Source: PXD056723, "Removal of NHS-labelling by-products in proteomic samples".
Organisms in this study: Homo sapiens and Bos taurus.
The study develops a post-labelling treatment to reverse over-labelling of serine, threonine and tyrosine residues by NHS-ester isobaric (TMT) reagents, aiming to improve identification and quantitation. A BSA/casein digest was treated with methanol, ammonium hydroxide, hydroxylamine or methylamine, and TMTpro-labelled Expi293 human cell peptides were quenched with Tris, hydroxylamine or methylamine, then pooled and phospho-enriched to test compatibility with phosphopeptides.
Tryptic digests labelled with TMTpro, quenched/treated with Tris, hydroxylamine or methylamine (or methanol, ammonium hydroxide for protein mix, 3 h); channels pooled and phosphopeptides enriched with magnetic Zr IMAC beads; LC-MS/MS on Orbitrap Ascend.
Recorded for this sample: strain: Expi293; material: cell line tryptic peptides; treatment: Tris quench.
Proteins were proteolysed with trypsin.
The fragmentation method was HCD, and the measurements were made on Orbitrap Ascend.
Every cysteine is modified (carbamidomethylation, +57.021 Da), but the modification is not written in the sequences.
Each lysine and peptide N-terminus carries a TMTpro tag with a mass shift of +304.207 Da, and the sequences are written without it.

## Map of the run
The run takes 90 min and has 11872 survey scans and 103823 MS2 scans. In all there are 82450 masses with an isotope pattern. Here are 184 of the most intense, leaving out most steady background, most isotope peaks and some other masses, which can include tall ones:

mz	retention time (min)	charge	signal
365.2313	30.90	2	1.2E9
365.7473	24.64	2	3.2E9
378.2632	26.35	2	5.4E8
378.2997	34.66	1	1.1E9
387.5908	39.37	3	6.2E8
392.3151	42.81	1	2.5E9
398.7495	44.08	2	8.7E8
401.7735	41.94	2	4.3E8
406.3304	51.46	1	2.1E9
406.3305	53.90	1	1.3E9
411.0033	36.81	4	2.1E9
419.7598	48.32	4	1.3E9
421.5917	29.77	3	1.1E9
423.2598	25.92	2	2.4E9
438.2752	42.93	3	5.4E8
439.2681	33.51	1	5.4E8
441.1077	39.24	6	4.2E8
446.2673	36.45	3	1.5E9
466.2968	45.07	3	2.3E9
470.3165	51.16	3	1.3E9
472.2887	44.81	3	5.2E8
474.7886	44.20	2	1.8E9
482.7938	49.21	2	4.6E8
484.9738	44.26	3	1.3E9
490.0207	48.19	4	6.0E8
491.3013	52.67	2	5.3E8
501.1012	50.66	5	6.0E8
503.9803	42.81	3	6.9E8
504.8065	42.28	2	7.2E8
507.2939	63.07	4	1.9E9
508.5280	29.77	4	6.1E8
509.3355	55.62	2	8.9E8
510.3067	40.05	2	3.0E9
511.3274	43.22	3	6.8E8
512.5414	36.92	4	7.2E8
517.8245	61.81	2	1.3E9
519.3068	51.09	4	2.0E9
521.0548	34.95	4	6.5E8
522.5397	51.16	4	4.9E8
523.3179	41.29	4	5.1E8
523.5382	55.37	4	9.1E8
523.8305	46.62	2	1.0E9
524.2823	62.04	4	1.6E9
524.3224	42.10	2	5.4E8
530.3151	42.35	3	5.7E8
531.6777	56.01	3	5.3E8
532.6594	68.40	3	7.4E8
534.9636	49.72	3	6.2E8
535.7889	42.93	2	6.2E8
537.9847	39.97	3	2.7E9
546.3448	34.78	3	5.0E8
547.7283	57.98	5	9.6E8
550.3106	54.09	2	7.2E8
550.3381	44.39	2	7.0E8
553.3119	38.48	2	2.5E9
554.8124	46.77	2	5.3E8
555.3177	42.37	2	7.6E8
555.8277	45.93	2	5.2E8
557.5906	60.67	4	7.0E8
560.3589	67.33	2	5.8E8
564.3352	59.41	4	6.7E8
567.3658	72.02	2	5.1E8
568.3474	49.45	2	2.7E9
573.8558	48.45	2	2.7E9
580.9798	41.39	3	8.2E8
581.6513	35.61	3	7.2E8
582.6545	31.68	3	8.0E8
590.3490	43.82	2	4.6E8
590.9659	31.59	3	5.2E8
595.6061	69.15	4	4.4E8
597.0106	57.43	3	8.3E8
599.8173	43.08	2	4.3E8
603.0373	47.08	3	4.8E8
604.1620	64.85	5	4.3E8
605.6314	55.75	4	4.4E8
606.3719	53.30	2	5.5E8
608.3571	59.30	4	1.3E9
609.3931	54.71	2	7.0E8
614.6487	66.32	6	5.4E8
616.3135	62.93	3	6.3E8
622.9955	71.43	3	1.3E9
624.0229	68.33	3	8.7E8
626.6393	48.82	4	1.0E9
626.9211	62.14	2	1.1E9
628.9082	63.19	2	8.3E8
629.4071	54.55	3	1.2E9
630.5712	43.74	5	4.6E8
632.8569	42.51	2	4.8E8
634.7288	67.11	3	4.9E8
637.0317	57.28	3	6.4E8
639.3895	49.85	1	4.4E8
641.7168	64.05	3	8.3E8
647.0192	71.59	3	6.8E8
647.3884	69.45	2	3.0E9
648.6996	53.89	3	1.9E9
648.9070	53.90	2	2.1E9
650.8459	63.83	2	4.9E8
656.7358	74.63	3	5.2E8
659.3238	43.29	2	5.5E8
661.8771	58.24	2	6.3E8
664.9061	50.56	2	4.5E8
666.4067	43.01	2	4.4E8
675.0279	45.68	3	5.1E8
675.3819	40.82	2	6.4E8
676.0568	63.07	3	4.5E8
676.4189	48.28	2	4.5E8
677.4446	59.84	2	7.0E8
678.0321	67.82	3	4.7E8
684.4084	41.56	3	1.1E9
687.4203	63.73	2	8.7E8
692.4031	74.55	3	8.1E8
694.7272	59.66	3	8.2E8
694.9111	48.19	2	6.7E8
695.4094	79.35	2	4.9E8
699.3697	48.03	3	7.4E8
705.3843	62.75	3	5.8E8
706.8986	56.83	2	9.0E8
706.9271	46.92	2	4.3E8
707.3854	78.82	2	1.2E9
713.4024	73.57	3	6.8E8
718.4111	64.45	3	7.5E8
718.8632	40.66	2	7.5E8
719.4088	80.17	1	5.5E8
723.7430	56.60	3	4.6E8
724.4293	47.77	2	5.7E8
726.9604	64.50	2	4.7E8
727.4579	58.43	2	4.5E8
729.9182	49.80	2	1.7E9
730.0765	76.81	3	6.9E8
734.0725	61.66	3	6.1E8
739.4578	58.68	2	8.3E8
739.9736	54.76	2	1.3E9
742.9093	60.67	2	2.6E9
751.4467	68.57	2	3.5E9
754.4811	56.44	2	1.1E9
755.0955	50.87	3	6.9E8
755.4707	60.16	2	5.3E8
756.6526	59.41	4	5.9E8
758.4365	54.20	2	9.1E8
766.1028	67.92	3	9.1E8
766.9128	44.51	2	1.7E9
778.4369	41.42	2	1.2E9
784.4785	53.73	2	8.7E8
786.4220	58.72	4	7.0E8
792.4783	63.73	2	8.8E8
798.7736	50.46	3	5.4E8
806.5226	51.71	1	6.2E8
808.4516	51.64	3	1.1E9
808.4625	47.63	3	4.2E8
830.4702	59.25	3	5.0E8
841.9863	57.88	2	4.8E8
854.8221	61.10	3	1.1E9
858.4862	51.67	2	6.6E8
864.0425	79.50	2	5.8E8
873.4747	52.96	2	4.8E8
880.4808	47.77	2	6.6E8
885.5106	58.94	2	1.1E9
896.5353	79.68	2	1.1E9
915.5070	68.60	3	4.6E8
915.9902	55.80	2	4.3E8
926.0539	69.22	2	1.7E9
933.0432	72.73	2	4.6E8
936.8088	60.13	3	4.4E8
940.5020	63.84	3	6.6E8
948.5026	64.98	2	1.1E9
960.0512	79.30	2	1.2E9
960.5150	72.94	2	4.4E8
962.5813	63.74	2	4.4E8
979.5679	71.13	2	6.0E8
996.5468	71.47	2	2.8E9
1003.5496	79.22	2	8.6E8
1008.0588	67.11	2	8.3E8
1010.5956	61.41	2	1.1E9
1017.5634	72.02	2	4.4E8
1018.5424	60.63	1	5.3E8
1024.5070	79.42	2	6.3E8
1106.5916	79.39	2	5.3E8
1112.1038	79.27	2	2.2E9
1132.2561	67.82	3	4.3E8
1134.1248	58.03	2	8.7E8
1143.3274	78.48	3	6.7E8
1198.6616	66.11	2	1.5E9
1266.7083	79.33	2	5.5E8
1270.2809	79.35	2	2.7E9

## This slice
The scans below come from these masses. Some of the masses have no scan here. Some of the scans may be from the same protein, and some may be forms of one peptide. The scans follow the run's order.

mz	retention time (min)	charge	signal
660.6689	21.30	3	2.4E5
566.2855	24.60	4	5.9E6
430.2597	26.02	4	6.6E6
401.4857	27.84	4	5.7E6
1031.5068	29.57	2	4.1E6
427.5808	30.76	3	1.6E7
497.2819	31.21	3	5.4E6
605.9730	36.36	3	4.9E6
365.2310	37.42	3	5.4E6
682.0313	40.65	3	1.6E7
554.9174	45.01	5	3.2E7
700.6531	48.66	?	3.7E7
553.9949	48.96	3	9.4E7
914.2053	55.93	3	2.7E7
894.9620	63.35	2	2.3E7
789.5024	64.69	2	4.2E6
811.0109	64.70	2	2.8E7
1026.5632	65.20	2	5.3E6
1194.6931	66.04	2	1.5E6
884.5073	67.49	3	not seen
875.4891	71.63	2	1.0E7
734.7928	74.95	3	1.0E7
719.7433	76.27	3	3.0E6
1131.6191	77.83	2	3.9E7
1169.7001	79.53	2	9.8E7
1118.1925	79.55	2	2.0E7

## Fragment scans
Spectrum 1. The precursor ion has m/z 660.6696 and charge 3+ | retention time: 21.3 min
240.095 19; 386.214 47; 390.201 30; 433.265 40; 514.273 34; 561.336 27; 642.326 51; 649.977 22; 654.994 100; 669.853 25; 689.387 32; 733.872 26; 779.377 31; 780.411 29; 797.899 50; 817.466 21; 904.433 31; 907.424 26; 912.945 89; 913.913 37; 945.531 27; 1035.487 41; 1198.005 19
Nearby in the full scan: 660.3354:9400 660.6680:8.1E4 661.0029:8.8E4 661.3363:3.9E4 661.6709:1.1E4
Labelled peaks:
mz,ion
386.214,y3 +PNR
514.273,y4 +Q
642.326,y5 +Q
779.377,y6 +H
390.201,y6^2
1035.487,y8 +QQ
433.265,b1 +Q
561.336,b2 +Q
689.387,b3 +Q
669.853,b8^2
733.872,b9^2 +Q
797.899,b10^2 +Q
654.994,prec-17^3
Candidate sequences:
- QQQQQQQHQQPNR | 99%
Protein: GRB10-interacting GYF protein 2 (GIGYF2, Q6Y7W6)

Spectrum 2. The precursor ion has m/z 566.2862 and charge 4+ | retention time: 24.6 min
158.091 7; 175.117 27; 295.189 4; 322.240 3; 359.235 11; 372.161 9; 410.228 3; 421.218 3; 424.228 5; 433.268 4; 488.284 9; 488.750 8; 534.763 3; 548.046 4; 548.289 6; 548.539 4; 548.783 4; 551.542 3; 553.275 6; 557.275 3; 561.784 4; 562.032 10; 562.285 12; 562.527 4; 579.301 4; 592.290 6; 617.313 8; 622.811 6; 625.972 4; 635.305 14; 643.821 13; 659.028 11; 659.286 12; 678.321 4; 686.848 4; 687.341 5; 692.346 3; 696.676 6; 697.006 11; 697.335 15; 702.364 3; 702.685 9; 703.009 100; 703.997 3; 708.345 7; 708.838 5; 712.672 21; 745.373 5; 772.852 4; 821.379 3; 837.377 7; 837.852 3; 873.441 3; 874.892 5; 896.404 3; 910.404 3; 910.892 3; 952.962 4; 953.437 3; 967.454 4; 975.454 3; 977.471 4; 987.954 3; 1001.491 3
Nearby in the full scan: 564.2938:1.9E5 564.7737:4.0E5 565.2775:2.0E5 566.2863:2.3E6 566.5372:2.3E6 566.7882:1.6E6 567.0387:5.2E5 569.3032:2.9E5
Labelled peaks:
mz,ion
175.117,y1 +R
359.235,y3 +AL
488.284,y4 +E
617.313,y5 +E
745.373,y6 +Q
873.441,y7 +Q
1001.491,y8 +Q
579.301,y9^2 +R
643.821,y10^2 +E
708.345,y11^2 +E
772.852,y12^2 +E
837.377,y13^2 +E
433.268,b1 +Q
295.189,b2^2 +R
424.228,b4^2 +EE
488.750,b5^2 +E
553.275,b6^2 +E
421.218,b7^3 +R
592.290,b11^3
635.305,b12^3 +E
987.954,b13^2 +A
696.676,b14^3 +L
158.091,y1-17
622.811,b7-17^2
686.848,b8-17^2
561.784,prec-18^4
562.032,prec-17^4
562.285,prec-17^4 isotope
697.006,b14^3 isotope
697.335,b14^3 2nd isotope
Candidate sequences:
- QREEEERQQQEEALR | 99%
Protein: GRB10-interacting GYF protein 2 (GIGYF2, Q6Y7W6)

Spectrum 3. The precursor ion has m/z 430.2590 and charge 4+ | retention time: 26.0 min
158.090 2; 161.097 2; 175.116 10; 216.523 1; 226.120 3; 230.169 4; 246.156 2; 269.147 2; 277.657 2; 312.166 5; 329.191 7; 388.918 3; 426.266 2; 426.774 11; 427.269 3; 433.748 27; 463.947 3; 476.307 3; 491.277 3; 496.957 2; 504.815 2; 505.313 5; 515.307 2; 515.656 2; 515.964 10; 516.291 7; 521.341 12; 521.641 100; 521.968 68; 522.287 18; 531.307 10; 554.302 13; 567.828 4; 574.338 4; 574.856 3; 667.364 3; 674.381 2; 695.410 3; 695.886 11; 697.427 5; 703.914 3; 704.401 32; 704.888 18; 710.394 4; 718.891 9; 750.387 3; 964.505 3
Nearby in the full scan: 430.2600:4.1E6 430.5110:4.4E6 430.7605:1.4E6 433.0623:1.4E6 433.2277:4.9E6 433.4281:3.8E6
Labelled peaks:
mz,ion
175.116,y1 +R
329.191,y3 +PG
554.302,y5 +PQ
277.657,y5^2
710.394,y6 +R
433.748,y8^2 +VG
426.774,b2^2 +KD
476.307,b3^2 +V
504.815,b4^2 +G
388.918,b5^3 +R
695.410,b7^2 +PQ
463.947,b7^3
515.307,b9^3 +PG
158.090,y1-17
312.166,y3-17
269.147,y5-17^2
750.387,y7-17
964.505,y9-17
Candidate sequences:
- KDVGRPQPGR | 99%
Protein: Transgelin-2 (TAGLN2, P37802)

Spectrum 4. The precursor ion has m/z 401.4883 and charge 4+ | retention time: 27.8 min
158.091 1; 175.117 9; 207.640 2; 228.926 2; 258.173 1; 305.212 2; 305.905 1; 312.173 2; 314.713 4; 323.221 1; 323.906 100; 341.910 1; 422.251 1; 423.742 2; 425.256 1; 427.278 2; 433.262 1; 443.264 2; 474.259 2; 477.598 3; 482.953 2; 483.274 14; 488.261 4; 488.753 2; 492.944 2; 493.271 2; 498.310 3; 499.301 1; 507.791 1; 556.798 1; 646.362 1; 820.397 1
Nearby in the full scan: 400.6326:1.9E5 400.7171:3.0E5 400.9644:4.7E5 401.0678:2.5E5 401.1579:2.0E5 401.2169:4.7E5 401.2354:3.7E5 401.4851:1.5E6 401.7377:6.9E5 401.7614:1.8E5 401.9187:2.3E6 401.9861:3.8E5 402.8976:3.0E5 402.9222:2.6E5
Labelled peaks:
mz,ion
175.117,y1 +R
258.173,y4^2 +ALR
314.713,y5^2 +I
443.264,y7^2 +QE
507.791,y8^2 +E
433.262,b1 +Q
423.742,b4^2 +REQ
488.261,b5^2 +E
158.091,y1-17
427.278,y3-17
498.310,y4-17
305.212,tag ion
Candidate sequences:
- QREQEIALRR | 99%
Protein: GRB10-interacting GYF protein 2 (GIGYF2, Q6Y7W6)

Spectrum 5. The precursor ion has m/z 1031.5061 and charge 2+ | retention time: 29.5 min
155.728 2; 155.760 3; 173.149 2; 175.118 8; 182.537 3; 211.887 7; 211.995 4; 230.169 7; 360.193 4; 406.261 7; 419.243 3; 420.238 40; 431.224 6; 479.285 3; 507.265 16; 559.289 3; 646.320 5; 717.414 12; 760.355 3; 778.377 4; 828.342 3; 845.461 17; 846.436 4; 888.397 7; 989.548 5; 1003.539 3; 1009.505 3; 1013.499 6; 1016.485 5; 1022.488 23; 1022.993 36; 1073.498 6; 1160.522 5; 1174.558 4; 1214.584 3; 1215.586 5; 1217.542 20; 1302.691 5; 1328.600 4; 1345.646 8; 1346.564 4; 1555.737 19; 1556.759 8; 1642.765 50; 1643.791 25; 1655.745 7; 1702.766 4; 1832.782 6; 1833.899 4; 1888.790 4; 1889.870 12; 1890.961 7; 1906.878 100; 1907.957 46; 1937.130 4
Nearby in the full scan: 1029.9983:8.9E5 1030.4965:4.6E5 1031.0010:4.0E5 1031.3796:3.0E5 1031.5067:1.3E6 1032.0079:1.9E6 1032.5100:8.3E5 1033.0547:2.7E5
Labelled peaks:
mz,ion
175.118,y1 +R
360.193,y3 +GQ
431.224,y4 +A
559.289,y5 +Q
646.320,y6 +S
760.355,y7 +N
1016.485,y9 +QQ
1073.498,y10 +G
1160.522,y11 +S
1217.542,y12 +G
1345.646,y13 +Q
1555.737,y15 +PL
778.377,y15^2
1642.765,y16 +S
420.238,b1 +D
507.265,b2 +S
717.414,b4 +PL
845.461,b5 +Q
1328.600,y13-17
479.285,a2
1022.488,prec-18^2
1022.993,prec-17^2
Candidate sequences:
- DSPLQGSGQQNSQAGQR | 95%
Protein: Mitogen-activated protein kinase kinase kinase kinase 4 (MAP4K4, O95819)

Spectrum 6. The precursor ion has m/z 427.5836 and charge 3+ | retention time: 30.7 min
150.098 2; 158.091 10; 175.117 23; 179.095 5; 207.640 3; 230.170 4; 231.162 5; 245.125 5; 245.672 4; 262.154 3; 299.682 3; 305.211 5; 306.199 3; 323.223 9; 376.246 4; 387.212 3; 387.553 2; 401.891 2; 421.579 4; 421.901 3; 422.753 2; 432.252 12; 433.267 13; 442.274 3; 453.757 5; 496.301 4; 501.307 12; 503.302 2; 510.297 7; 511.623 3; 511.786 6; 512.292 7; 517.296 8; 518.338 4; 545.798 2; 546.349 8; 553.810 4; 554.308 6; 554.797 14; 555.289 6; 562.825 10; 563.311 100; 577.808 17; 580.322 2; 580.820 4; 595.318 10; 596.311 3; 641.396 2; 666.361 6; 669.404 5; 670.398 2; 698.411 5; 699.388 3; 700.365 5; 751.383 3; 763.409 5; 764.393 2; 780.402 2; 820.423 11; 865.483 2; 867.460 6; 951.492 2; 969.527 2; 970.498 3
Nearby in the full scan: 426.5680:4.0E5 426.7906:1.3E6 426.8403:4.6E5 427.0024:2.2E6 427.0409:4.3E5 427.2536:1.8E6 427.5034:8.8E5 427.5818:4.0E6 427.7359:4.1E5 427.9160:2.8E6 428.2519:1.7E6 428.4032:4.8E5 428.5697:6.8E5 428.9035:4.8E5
Labelled peaks:
mz,ion
175.117,y1 +R
262.154,y2 +S
432.252,y4 +GL
595.318,y5 +Y
666.361,y6 +A
763.409,y7 +P
820.423,y8 +G
231.162,b1^2 +R
518.338,b2 +G
453.757,b6^2
510.297,b7^2 +L
553.810,b8^2 +S
158.091,y1-17
245.125,y2-17
501.307,b2-17
299.682,b3-17^2
669.404,b4-17
421.579,prec-18^3
421.901,prec-17^3
305.211,tag ion
Candidate sequences:
- RGPAYGLSR | 90%
Protein: Transgelin-2 (TAGLN2, P37802)

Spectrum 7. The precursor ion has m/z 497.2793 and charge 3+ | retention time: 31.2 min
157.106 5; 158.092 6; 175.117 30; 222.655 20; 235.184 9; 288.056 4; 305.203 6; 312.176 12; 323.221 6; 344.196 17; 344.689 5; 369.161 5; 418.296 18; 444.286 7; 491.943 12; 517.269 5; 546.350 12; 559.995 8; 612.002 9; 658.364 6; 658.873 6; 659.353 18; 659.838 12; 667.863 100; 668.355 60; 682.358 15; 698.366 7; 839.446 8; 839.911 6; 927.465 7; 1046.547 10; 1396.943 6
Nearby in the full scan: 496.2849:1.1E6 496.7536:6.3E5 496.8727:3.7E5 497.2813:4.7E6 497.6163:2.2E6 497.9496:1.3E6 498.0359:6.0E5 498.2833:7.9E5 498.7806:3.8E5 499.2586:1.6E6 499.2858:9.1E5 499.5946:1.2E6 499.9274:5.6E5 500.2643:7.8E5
Labelled peaks:
mz,ion
175.117,y1 +R
222.655,y3^2 +LR
344.196,y5^2 +QD
418.296,b1 +L
546.350,b2 +Q
1046.547,b6
658.364,b8^2 +LR
157.106,y1-18
158.092,y1-17
927.465,y7-17
Candidate sequences:
- LQQEQDLRR | 98%
Protein: PH-interacting protein (PHIP, Q8WWQ0)

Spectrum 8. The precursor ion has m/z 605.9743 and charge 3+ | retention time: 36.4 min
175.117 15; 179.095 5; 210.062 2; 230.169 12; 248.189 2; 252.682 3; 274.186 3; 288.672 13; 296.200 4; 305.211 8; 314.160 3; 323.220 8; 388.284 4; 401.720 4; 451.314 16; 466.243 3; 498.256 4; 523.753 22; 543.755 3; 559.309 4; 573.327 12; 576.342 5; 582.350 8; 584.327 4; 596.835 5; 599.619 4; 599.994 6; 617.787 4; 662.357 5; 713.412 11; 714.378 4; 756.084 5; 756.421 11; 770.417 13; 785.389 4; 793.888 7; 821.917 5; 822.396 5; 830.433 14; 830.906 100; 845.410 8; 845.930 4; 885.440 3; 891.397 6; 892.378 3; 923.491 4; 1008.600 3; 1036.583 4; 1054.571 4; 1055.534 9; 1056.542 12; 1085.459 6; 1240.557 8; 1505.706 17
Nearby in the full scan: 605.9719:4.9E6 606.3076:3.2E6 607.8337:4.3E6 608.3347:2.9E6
Labelled peaks:
mz,ion
451.314,y1 +K
582.350,y2 +M
713.412,y3 +M
770.417,y4 +G
885.440,y5 +D
1240.557,y8 +PEE
576.342,b2 +RD
288.672,b2^2
401.720,b4^2 +PE
466.243,b5^2 +E
523.753,b6^2 +D
617.787,b8^2 +GM
559.309,b2-17
543.755,b7-17^2
305.211,tag ion
Candidate sequences:
- RDPEEDGMMK | 99%
Protein: Cohesin subunit SA-2 (STAG2, Q8N3U4)

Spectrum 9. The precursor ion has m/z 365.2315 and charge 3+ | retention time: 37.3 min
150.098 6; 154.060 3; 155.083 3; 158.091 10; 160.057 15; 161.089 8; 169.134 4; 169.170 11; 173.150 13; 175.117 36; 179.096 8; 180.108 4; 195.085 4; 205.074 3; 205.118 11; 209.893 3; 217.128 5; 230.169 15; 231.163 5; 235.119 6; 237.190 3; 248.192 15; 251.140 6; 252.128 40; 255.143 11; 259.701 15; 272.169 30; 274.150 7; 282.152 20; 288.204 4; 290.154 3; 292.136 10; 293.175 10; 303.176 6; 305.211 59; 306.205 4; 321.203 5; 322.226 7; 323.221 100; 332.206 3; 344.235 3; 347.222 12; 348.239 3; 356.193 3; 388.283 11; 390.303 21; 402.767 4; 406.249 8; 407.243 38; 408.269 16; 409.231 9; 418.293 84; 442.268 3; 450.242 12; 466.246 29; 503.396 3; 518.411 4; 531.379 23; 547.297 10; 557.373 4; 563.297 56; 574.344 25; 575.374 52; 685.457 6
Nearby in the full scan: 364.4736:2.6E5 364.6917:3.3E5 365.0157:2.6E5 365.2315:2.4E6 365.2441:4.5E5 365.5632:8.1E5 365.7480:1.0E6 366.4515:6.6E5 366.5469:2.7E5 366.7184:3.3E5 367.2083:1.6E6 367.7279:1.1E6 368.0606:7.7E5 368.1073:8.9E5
Labelled peaks:
mz,ion
175.117,y1 +R
272.169,y2 +P
409.231,y3 +H
205.118,y3^2
466.246,y4 +G
563.297,y5 +P
282.152,y5^2
418.293,b1 +L
531.379,b2 +L
685.457,b4 +PG
158.091,y1-17
255.143,y2-17
390.303,a1
292.136,int(PGH)
305.211,tag ion
Candidate sequences:
- LLPGHPR | 90%
Protein: Structural maintenance of chromosomes flexible hinge domain-containing protein 1 (SMCHD1, A6NHR9)

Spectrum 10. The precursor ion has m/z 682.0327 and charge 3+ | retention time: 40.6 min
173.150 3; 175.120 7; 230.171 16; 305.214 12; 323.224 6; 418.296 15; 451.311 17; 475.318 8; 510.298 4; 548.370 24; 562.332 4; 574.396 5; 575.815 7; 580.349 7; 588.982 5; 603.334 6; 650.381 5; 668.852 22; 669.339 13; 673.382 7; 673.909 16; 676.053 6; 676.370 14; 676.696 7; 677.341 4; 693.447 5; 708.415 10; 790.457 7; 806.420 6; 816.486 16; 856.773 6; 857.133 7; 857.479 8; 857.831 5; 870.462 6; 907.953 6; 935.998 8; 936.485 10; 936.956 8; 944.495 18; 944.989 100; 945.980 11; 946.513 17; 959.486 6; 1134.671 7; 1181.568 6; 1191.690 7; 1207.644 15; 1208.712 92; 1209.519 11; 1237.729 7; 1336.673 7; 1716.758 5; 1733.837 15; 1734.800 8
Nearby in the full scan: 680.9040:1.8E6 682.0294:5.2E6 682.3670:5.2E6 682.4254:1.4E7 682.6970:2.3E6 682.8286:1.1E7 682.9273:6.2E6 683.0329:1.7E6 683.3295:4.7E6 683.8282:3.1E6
Labelled peaks:
mz,ion
451.311,y1 +K
580.349,y2 +E
708.415,y3 +Q
677.341,y9^2
510.298,b6^2
575.815,b7^2 +M
1336.673,b9 +AD
668.852,b9^2
806.420,y4-17
673.382,b3-18
676.370,prec-17^3
305.214,tag ion
Candidate sequences:
- TRELQSMADQEK | 90%
Protein: Pyrroline-5-carboxylate reductase 2 (PYCR2, Q96C36) (or a close relative)

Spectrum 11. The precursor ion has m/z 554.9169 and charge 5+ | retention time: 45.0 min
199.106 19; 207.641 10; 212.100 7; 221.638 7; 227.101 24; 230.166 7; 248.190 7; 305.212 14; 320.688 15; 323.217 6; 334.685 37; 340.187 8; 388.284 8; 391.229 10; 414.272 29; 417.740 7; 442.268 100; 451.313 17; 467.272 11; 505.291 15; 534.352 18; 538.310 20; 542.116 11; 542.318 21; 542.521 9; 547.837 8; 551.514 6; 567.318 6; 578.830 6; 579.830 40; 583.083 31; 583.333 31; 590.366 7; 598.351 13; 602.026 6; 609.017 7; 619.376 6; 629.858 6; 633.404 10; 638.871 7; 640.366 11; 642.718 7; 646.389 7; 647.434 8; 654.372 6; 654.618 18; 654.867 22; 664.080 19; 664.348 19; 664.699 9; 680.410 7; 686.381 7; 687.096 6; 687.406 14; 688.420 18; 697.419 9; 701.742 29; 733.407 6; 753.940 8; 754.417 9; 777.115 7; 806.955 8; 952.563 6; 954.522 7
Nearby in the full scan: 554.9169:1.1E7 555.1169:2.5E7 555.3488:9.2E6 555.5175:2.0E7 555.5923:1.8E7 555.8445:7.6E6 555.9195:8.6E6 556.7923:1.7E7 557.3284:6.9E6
Labelled peaks:
mz,ion
451.313,y1 +K
598.351,y2 +M[Oxidation]
697.419,y3 +V
417.740,y4^2 +H
579.830,y7^2 +PNL
686.381,y9^2 +NV
602.026,y10^3 +K
640.366,y11^3 +D
701.742,y13^3 +LA
777.115,y15^3 +PE
442.268,b1 +H
221.638,b1^2
334.685,b3^2 +PE
391.229,b4^2 +L
467.272,b7^3 +ADK
505.291,b8^3 +N
806.955,b9^2 +V
538.310,b9^3
534.352,y2-64
414.272,a1
542.116,prec-64^5
551.514,prec-17^5
199.106,int(PE-28)
212.100,int(PN)
227.101,int(PE)
733.407,int(ADKN)
305.212,tag ion
542.318,prec-64^5 isotope
542.521,prec-64^5 2nd isotope
Candidate sequences:
- HPELADKNVPNLHVM[Oxidation]K | 99%
Protein: Small ribosomal subunit protein eS10 (RPS10, P46783) (or a close relative)

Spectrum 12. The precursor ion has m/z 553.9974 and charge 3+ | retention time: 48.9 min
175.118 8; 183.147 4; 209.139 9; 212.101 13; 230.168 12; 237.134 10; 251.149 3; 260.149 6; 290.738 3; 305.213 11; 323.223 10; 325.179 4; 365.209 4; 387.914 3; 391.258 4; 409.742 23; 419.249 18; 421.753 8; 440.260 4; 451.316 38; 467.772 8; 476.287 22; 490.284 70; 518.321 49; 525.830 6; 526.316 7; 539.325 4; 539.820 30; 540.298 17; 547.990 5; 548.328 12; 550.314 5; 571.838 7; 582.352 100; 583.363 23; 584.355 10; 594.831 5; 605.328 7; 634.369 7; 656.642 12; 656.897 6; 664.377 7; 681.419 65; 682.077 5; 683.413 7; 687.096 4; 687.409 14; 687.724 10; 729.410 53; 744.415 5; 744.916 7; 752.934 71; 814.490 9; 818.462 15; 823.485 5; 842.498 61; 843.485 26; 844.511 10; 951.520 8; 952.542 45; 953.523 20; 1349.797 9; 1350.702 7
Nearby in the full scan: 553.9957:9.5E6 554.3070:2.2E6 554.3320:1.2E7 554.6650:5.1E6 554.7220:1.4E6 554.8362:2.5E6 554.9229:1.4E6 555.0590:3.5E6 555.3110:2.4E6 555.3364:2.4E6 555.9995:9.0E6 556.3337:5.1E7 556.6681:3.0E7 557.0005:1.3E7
Labelled peaks:
mz,ion
451.316,y1 +K
582.352,y2 +M
681.419,y3 +V
409.742,y4^2 +H
571.838,y7^2 +PNL
419.249,b1 +N
518.321,b2 +V
729.410,b4 +PN
842.498,b5 +L
490.284,b6^2 +H
539.820,b7^2 +V
605.328,b8^2 +M
391.258,a1
547.990,prec-18^3
548.328,prec-17^3
209.139,int(HV-28)
212.101,int(PN)
237.134,int(HV)
251.149,int(LH)
305.213,tag ion
Candidate sequences:
- NVPNLHVMK | 99%
Protein: Small ribosomal subunit protein eS10 (RPS10, P46783) (or a close relative)

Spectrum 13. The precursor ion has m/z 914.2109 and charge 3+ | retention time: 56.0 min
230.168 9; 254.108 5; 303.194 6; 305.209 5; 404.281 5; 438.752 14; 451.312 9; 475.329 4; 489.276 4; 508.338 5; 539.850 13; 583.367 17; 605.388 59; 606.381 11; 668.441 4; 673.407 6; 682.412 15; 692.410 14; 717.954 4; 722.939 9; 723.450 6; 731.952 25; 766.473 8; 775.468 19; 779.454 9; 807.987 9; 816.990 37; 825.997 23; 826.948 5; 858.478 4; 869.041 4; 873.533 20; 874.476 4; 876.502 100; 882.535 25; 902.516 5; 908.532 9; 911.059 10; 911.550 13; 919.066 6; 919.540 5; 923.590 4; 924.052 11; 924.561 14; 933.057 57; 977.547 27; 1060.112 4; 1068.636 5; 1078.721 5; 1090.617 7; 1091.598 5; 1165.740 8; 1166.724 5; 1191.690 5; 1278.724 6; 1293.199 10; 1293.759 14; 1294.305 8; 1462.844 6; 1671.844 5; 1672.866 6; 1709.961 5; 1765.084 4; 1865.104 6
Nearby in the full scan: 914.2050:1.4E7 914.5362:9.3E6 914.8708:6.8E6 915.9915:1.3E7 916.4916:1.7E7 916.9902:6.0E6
Labelled peaks:
mz,ion
451.312,y1 +K
508.338,y2 +G
605.388,y3 +P
303.194,y3^2
692.410,y4 +S
779.454,y5 +S
876.502,y6 +P
438.752,y6^2
977.547,y7 +T
489.276,y7^2
1090.617,y8 +L
1191.690,y9 +T
1278.724,y10 +S
404.281,b1 +V
475.329,b3^2 +KL
1078.721,b4 +E
539.850,b4^2
1165.740,b5 +S
583.367,b5^2
682.412,b7^2 +PT
731.952,b8^2 +V
775.468,b9^2 +S
825.997,b10^2 +T
882.535,b11^2 +L
1865.104,b12 +T
933.057,b12^2
1068.636,b15^2 +PSS
858.478,y6-18
673.407,b7-18^2
722.939,b8-18^2
723.450,b8-17^2
766.473,b9-18^2
816.990,b10-18^2
873.533,b11-18^2
924.052,b12-18^2
924.561,b12-17^2
1060.112,b15-17^2
908.532,prec-17^3
305.209,tag ion
Candidate sequences:
- VKLESPTVSTLTPSSPGK | 99%
Protein: Pyrroline-5-carboxylate reductase 2 (PYCR2, Q96C36)

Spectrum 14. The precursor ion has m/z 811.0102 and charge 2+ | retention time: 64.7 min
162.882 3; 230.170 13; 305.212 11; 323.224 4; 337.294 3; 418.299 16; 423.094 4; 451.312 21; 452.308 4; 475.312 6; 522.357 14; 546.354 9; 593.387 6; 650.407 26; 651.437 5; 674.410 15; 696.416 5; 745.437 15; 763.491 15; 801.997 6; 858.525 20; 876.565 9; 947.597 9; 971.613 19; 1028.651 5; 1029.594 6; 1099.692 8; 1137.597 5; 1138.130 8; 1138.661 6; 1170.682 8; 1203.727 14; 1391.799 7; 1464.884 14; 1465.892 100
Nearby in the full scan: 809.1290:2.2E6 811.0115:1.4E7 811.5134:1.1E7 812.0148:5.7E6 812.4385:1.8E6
Labelled peaks:
mz,ion
451.312,y1 +K
522.357,y2 +A
593.387,y3 +A
650.407,y4 +G
763.491,y5 +L
876.565,y6 +L
947.597,y7 +A
1203.727,y10 +GAQ
418.299,b1 +L
475.312,b2 +G
546.354,b3 +A
674.410,b4 +Q
745.437,b5 +A
858.525,b6 +L
971.613,b7 +L
1028.651,b8 +G
1099.692,b9 +A
801.997,prec-18^2
305.212,tag ion
Candidate sequences:
- LGAQALLGAAK | 99%
Protein: Pyrroline-5-carboxylate reductase 2 (PYCR2, Q96C36) (or a close relative)

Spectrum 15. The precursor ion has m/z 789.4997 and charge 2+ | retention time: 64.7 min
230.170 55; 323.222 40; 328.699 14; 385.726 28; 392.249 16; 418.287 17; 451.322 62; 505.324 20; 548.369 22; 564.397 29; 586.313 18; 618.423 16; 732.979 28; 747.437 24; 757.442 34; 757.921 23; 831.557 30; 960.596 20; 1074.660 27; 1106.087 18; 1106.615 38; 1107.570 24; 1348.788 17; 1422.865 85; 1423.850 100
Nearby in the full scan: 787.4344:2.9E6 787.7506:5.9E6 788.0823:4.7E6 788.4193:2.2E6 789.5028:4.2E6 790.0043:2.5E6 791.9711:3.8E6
Labelled peaks:
mz,ion
451.322,y1 +K
564.397,y2 +I
831.557,y5 +GPI
960.596,y6 +E
392.249,b1 +S
505.324,b2 +I
618.423,b3 +I
Candidate sequences:
- SIIEGPIIK | 99%
Protein: Structural maintenance of chromosomes flexible hinge domain-containing protein 1 (SMCHD1, A6NHR9)

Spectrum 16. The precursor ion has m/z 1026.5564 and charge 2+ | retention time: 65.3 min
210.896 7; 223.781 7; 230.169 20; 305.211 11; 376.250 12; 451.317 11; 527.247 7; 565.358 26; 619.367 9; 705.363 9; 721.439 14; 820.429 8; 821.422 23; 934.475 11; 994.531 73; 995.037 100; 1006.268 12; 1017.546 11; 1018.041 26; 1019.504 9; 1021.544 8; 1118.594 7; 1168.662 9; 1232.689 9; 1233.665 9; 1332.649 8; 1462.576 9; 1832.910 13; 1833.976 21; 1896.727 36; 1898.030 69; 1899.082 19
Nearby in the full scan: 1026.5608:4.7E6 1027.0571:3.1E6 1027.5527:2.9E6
Labelled peaks:
mz,ion
451.317,y1 +K
565.358,y3 +GG
721.439,y5 +GV
1118.594,y8 +SYF
619.367,b3 +SLN
821.422,b5 +SD
1021.544,b7 +IS
1017.546,prec-18^2
1018.041,prec-17^2
305.211,tag ion
Candidate sequences:
- SLNSDISYFGVGGK | 99%
Protein: Structural maintenance of chromosomes flexible hinge domain-containing protein 1 (SMCHD1, A6NHR9)

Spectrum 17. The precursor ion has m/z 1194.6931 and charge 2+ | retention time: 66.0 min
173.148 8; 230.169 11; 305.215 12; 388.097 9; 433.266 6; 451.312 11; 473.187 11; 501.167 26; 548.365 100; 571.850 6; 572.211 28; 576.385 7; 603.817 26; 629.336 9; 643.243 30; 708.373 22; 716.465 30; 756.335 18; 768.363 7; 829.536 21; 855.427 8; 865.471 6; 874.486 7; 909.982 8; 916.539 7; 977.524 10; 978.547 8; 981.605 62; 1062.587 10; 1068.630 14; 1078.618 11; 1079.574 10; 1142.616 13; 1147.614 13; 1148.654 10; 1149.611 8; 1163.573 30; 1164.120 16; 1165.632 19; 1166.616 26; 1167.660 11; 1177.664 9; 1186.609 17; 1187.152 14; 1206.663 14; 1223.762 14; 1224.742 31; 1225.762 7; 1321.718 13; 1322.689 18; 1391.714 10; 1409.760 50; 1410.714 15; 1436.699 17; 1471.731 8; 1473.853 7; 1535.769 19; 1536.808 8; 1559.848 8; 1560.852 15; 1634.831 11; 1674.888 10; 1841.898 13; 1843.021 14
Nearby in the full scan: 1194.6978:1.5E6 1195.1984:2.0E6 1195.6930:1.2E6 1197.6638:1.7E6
Labelled peaks:
mz,ion
451.312,y1 +K
548.365,y2 +P
829.536,y5 +PAL
1223.762,y9
1078.618,b9
1165.632,b10 +S
1559.848,b14
1147.614,b10-18
305.215,tag ion
1560.852,b14 isotope
Candidate sequences:
- ALSSGGSITSPPLSPALPK | 90%
Protein: GRB10-interacting GYF protein 2 (GIGYF2, Q6Y7W6)

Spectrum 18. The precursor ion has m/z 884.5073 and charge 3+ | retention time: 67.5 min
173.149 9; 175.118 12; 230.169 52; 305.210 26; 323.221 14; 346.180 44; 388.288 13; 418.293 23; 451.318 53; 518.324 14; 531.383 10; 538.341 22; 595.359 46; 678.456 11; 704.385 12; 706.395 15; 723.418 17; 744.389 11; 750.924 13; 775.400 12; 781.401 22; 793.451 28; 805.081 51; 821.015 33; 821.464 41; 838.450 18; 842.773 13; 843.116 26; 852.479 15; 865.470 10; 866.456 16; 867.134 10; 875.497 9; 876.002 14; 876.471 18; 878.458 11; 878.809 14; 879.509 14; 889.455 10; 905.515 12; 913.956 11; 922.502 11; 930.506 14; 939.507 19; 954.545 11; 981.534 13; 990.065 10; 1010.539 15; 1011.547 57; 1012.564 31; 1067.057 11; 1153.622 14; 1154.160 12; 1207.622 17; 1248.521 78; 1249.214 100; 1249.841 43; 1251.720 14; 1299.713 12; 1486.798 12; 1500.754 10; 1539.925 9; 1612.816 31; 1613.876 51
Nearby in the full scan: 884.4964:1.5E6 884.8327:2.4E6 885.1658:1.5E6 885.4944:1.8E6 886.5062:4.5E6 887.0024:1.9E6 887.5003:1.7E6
Labelled peaks:
mz,ion
175.118,y1 +R
346.180,y3 +NG
744.389,y7
1011.547,y10 +PAV
418.293,b1 +L
531.383,b2 +L
922.502,b5 +FDE
954.545,b12^2
990.065,b13^2 +A
878.809,prec-17^3
305.210,tag ion
Candidate sequences:
- LLFDETQGKPAVAVIDNGR | 90%
Protein: Structural maintenance of chromosomes flexible hinge domain-containing protein 1 (SMCHD1, A6NHR9)

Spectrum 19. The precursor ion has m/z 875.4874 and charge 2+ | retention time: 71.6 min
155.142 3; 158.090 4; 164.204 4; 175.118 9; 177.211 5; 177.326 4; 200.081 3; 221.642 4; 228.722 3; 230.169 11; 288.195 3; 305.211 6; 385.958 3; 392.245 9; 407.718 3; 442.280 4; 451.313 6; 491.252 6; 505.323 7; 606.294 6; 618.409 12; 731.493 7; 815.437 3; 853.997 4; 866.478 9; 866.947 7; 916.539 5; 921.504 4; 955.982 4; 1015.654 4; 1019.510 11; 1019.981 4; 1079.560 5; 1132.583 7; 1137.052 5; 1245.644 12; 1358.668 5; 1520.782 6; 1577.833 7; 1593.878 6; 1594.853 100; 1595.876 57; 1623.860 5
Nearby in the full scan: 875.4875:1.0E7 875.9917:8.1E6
Labelled peaks:
mz,ion
175.118,y1 +R
606.294,y5
1019.510,y9
1132.583,y10 +I
1245.644,y11 +L
392.245,b1 +S
505.323,b2 +L
618.409,b3 +L
731.493,b4 +I
1015.654,b7 +NAV
158.090,y1-17
866.478,prec-18^2
305.211,tag ion
Candidate sequences:
- SLLINAVEASCIR | 99%
Protein: Pyrroline-5-carboxylate reductase 2 (PYCR2, Q96C36) (or a close relative)

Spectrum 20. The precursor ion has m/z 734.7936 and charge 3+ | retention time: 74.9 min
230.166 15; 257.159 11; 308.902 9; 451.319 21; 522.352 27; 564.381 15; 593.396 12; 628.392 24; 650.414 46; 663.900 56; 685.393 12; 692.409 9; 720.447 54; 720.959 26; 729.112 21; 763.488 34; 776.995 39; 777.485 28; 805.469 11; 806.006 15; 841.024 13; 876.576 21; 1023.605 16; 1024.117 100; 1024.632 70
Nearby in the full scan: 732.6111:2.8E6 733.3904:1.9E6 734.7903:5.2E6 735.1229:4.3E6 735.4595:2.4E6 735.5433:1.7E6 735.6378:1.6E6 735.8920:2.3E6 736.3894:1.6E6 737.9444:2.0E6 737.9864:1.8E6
Against scan 14, this peptide measures about 581.35 Da heavier. Shared peaks include that scan's y1, y2, y3, y4, y5 and y6.
Labelled peaks:
mz,ion
451.319,y1 +K
522.352,y2 +A
593.396,y3 +A
650.414,y4 +G
763.488,y5 +L
876.576,y6 +L
628.392,b9^2
663.900,b10^2 +A
720.447,b11^2 +L
776.995,b12^2 +L
841.024,b14^2 +GA
Candidate sequences:
- RLAIQLGAQALLGAAK | 90%
Protein: Pyrroline-5-carboxylate reductase 2 (PYCR2, Q96C36)

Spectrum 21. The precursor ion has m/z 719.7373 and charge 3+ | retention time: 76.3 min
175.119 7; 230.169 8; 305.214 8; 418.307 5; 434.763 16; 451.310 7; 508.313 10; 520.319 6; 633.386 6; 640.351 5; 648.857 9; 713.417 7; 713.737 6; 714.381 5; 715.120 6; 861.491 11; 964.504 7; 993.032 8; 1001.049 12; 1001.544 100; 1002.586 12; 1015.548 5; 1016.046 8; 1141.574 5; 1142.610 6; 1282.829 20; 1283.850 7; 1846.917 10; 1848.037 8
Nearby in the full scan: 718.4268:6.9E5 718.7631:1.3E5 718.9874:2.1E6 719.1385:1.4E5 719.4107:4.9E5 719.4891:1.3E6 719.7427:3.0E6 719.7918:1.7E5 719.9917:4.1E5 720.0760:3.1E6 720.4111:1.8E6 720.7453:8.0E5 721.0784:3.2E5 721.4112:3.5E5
Labelled peaks:
mz,ion
175.119,y1 +R
434.763,y4^2 +KFN
648.857,y8^2
633.386,b3 +SQL
861.491,b5 +ID
640.351,y8-17^2
713.737,prec-18^3
305.214,tag ion
Candidate sequences:
- SQLIDELADKFNR | 90%
Protein: Cohesin subunit SA-2 (STAG2, Q8N3U4)

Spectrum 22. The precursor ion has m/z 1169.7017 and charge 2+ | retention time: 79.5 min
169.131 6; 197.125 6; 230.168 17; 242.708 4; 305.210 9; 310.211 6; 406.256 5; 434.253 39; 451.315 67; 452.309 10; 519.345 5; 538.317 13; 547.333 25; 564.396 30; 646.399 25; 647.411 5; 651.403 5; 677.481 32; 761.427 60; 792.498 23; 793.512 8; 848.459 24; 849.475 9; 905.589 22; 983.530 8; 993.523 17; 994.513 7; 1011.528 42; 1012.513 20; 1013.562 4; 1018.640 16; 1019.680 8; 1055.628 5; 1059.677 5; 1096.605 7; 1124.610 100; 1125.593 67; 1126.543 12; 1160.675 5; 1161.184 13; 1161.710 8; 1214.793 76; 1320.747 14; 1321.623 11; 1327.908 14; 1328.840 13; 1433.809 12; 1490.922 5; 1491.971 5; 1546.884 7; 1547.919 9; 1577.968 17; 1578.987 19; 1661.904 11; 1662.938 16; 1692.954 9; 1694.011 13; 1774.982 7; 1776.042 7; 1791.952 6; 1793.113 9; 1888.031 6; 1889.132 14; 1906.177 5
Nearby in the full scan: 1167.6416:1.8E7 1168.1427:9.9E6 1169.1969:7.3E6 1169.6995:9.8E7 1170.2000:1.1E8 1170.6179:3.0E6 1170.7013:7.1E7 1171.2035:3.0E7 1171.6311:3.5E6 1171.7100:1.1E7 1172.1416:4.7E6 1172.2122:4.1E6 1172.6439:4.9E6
Labelled peaks:
mz,ion
451.315,y1 +K
564.396,y2 +I
677.481,y3 +I
792.498,y4 +D
905.589,y5 +L
1214.793,y8 +PVI
1490.922,y10 +YL
1577.968,y11 +S
434.253,b1 +E
547.333,b2 +I
646.399,b3 +V
761.427,b4 +D
848.459,b5 +S
1011.528,b6 +Y
1124.610,b7 +L
1433.809,b10 +PVI
1546.884,b11 +L
1661.904,b12 +D
1774.982,b13 +I
993.523,b6-18
406.256,a1
519.345,a2
983.530,a6
1096.605,a7
1160.675,prec-18^2
1161.184,prec-17^2
169.131,int(PV-28)
197.125,int(PV)
310.211,int(LPV)
538.317,int(PVILD)
651.403,int(PVILDI)
305.210,tag ion
Candidate sequences:
- EIVDSYLPVILDIIK | 99%
Protein: Prosaposin (PSAP, P07602)

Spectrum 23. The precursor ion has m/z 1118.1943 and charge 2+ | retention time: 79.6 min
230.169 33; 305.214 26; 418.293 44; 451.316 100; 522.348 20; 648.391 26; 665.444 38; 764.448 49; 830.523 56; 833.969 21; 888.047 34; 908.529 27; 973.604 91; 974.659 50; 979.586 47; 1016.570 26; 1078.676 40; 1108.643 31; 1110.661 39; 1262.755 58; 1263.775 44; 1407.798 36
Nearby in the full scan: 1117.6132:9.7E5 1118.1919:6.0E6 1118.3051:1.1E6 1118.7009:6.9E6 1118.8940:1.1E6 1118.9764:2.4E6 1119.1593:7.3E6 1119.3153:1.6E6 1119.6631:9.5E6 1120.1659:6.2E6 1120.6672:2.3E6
Labelled peaks:
mz,ion
451.316,y1 +K
522.348,y2 +A
418.293,b1 +I
648.391,b3 +TE
908.529,b5 +LF
979.586,b6 +A
1262.755,b9 +VAL
305.214,tag ion
Candidate sequences:
- ITELFAVALPQLLAK | 99%
Protein: Cohesin subunit SA-2 (STAG2, Q8N3U4)

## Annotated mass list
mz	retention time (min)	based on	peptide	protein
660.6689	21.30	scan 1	QQQQQQQHQQPNR	GIGYF2
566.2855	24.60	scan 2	QREEEERQQQEEALR	GIGYF2
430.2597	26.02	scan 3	KDVGRPQPGR	TAGLN2
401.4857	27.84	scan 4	QREQEIALRR	GIGYF2
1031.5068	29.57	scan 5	DSPLQGSGQQNSQAGQR	MAP4K4
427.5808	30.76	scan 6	RGPAYGLSR	TAGLN2
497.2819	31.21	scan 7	LQQEQDLRR	PHIP
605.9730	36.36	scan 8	RDPEEDGMMK	STAG2
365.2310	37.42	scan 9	LLPGHPR	SMCHD1
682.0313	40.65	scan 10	TRELQSMADQEK	PYCR2 (or a close relative)
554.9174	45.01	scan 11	HPELADKNVPNLHVM[Oxidation]K	RPS10 (or a close relative)
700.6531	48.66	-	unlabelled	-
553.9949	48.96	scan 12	NVPNLHVMK	RPS10 (or a close relative)
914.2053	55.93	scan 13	VKLESPTVSTLTPSSPGK	PYCR2
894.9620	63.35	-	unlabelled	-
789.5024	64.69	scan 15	SIIEGPIIK	SMCHD1
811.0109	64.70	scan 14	LGAQALLGAAK	PYCR2 (or a close relative)
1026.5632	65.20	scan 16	SLNSDISYFGVGGK	SMCHD1
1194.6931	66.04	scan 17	ALSSGGSITSPPLSPALPK	GIGYF2
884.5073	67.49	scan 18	LLFDETQGKPAVAVIDNGR	SMCHD1
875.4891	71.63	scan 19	SLLINAVEASCIR	PYCR2 (or a close relative)
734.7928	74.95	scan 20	RLAIQLGAQALLGAAK	PYCR2
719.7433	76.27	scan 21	SQLIDELADKFNR	STAG2
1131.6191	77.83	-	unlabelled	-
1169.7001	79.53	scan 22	EIVDSYLPVILDIIK	PSAP
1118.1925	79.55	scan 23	ITELFAVALPQLLAK	STAG2

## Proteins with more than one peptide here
- Scans 1, 2, 4 and 17: 4 peptides of GRB10-interacting GYF protein 2 (GIGYF2, Q6Y7W6). These scans cover residues 17-35, 797-821 and 1016-1028 of its 1299 residues.
- Scans 3 and 6: 2 peptides of Transgelin-2 (TAGLN2, P37802). These scans cover residues 4-12 and 40-49 of its 199 residues.
- Scans 8, 21 and 23: 3 peptides of Cohesin subunit SA-2 (STAG2, Q8N3U4). These scans cover residues 440-449, 563-577 and 655-667 of its 1231 residues.
- Scans 9, 15, 16 and 18: 4 peptides of Structural maintenance of chromosomes flexible hinge domain-containing protein 1 (SMCHD1, A6NHR9). These scans cover residues 169-187, 227-240, 922-928 and 1350-1358 of its 2005 residues.
- Scans 10, 13, 14, 19 and 20: 5 peptides of Pyrroline-5-carboxylate reductase 2 (PYCR2, Q96C36). These scans cover residues 200-215, 252-276 and 290-307 of its 320 residues. 3 of the peptides could also come from a close relative.
- Scans 11 and 12: 2 peptides of Small ribosomal subunit protein eS10 (RPS10, P46783). These scans cover residues 32-47 of its 165 residues. Each could also come from a close relative.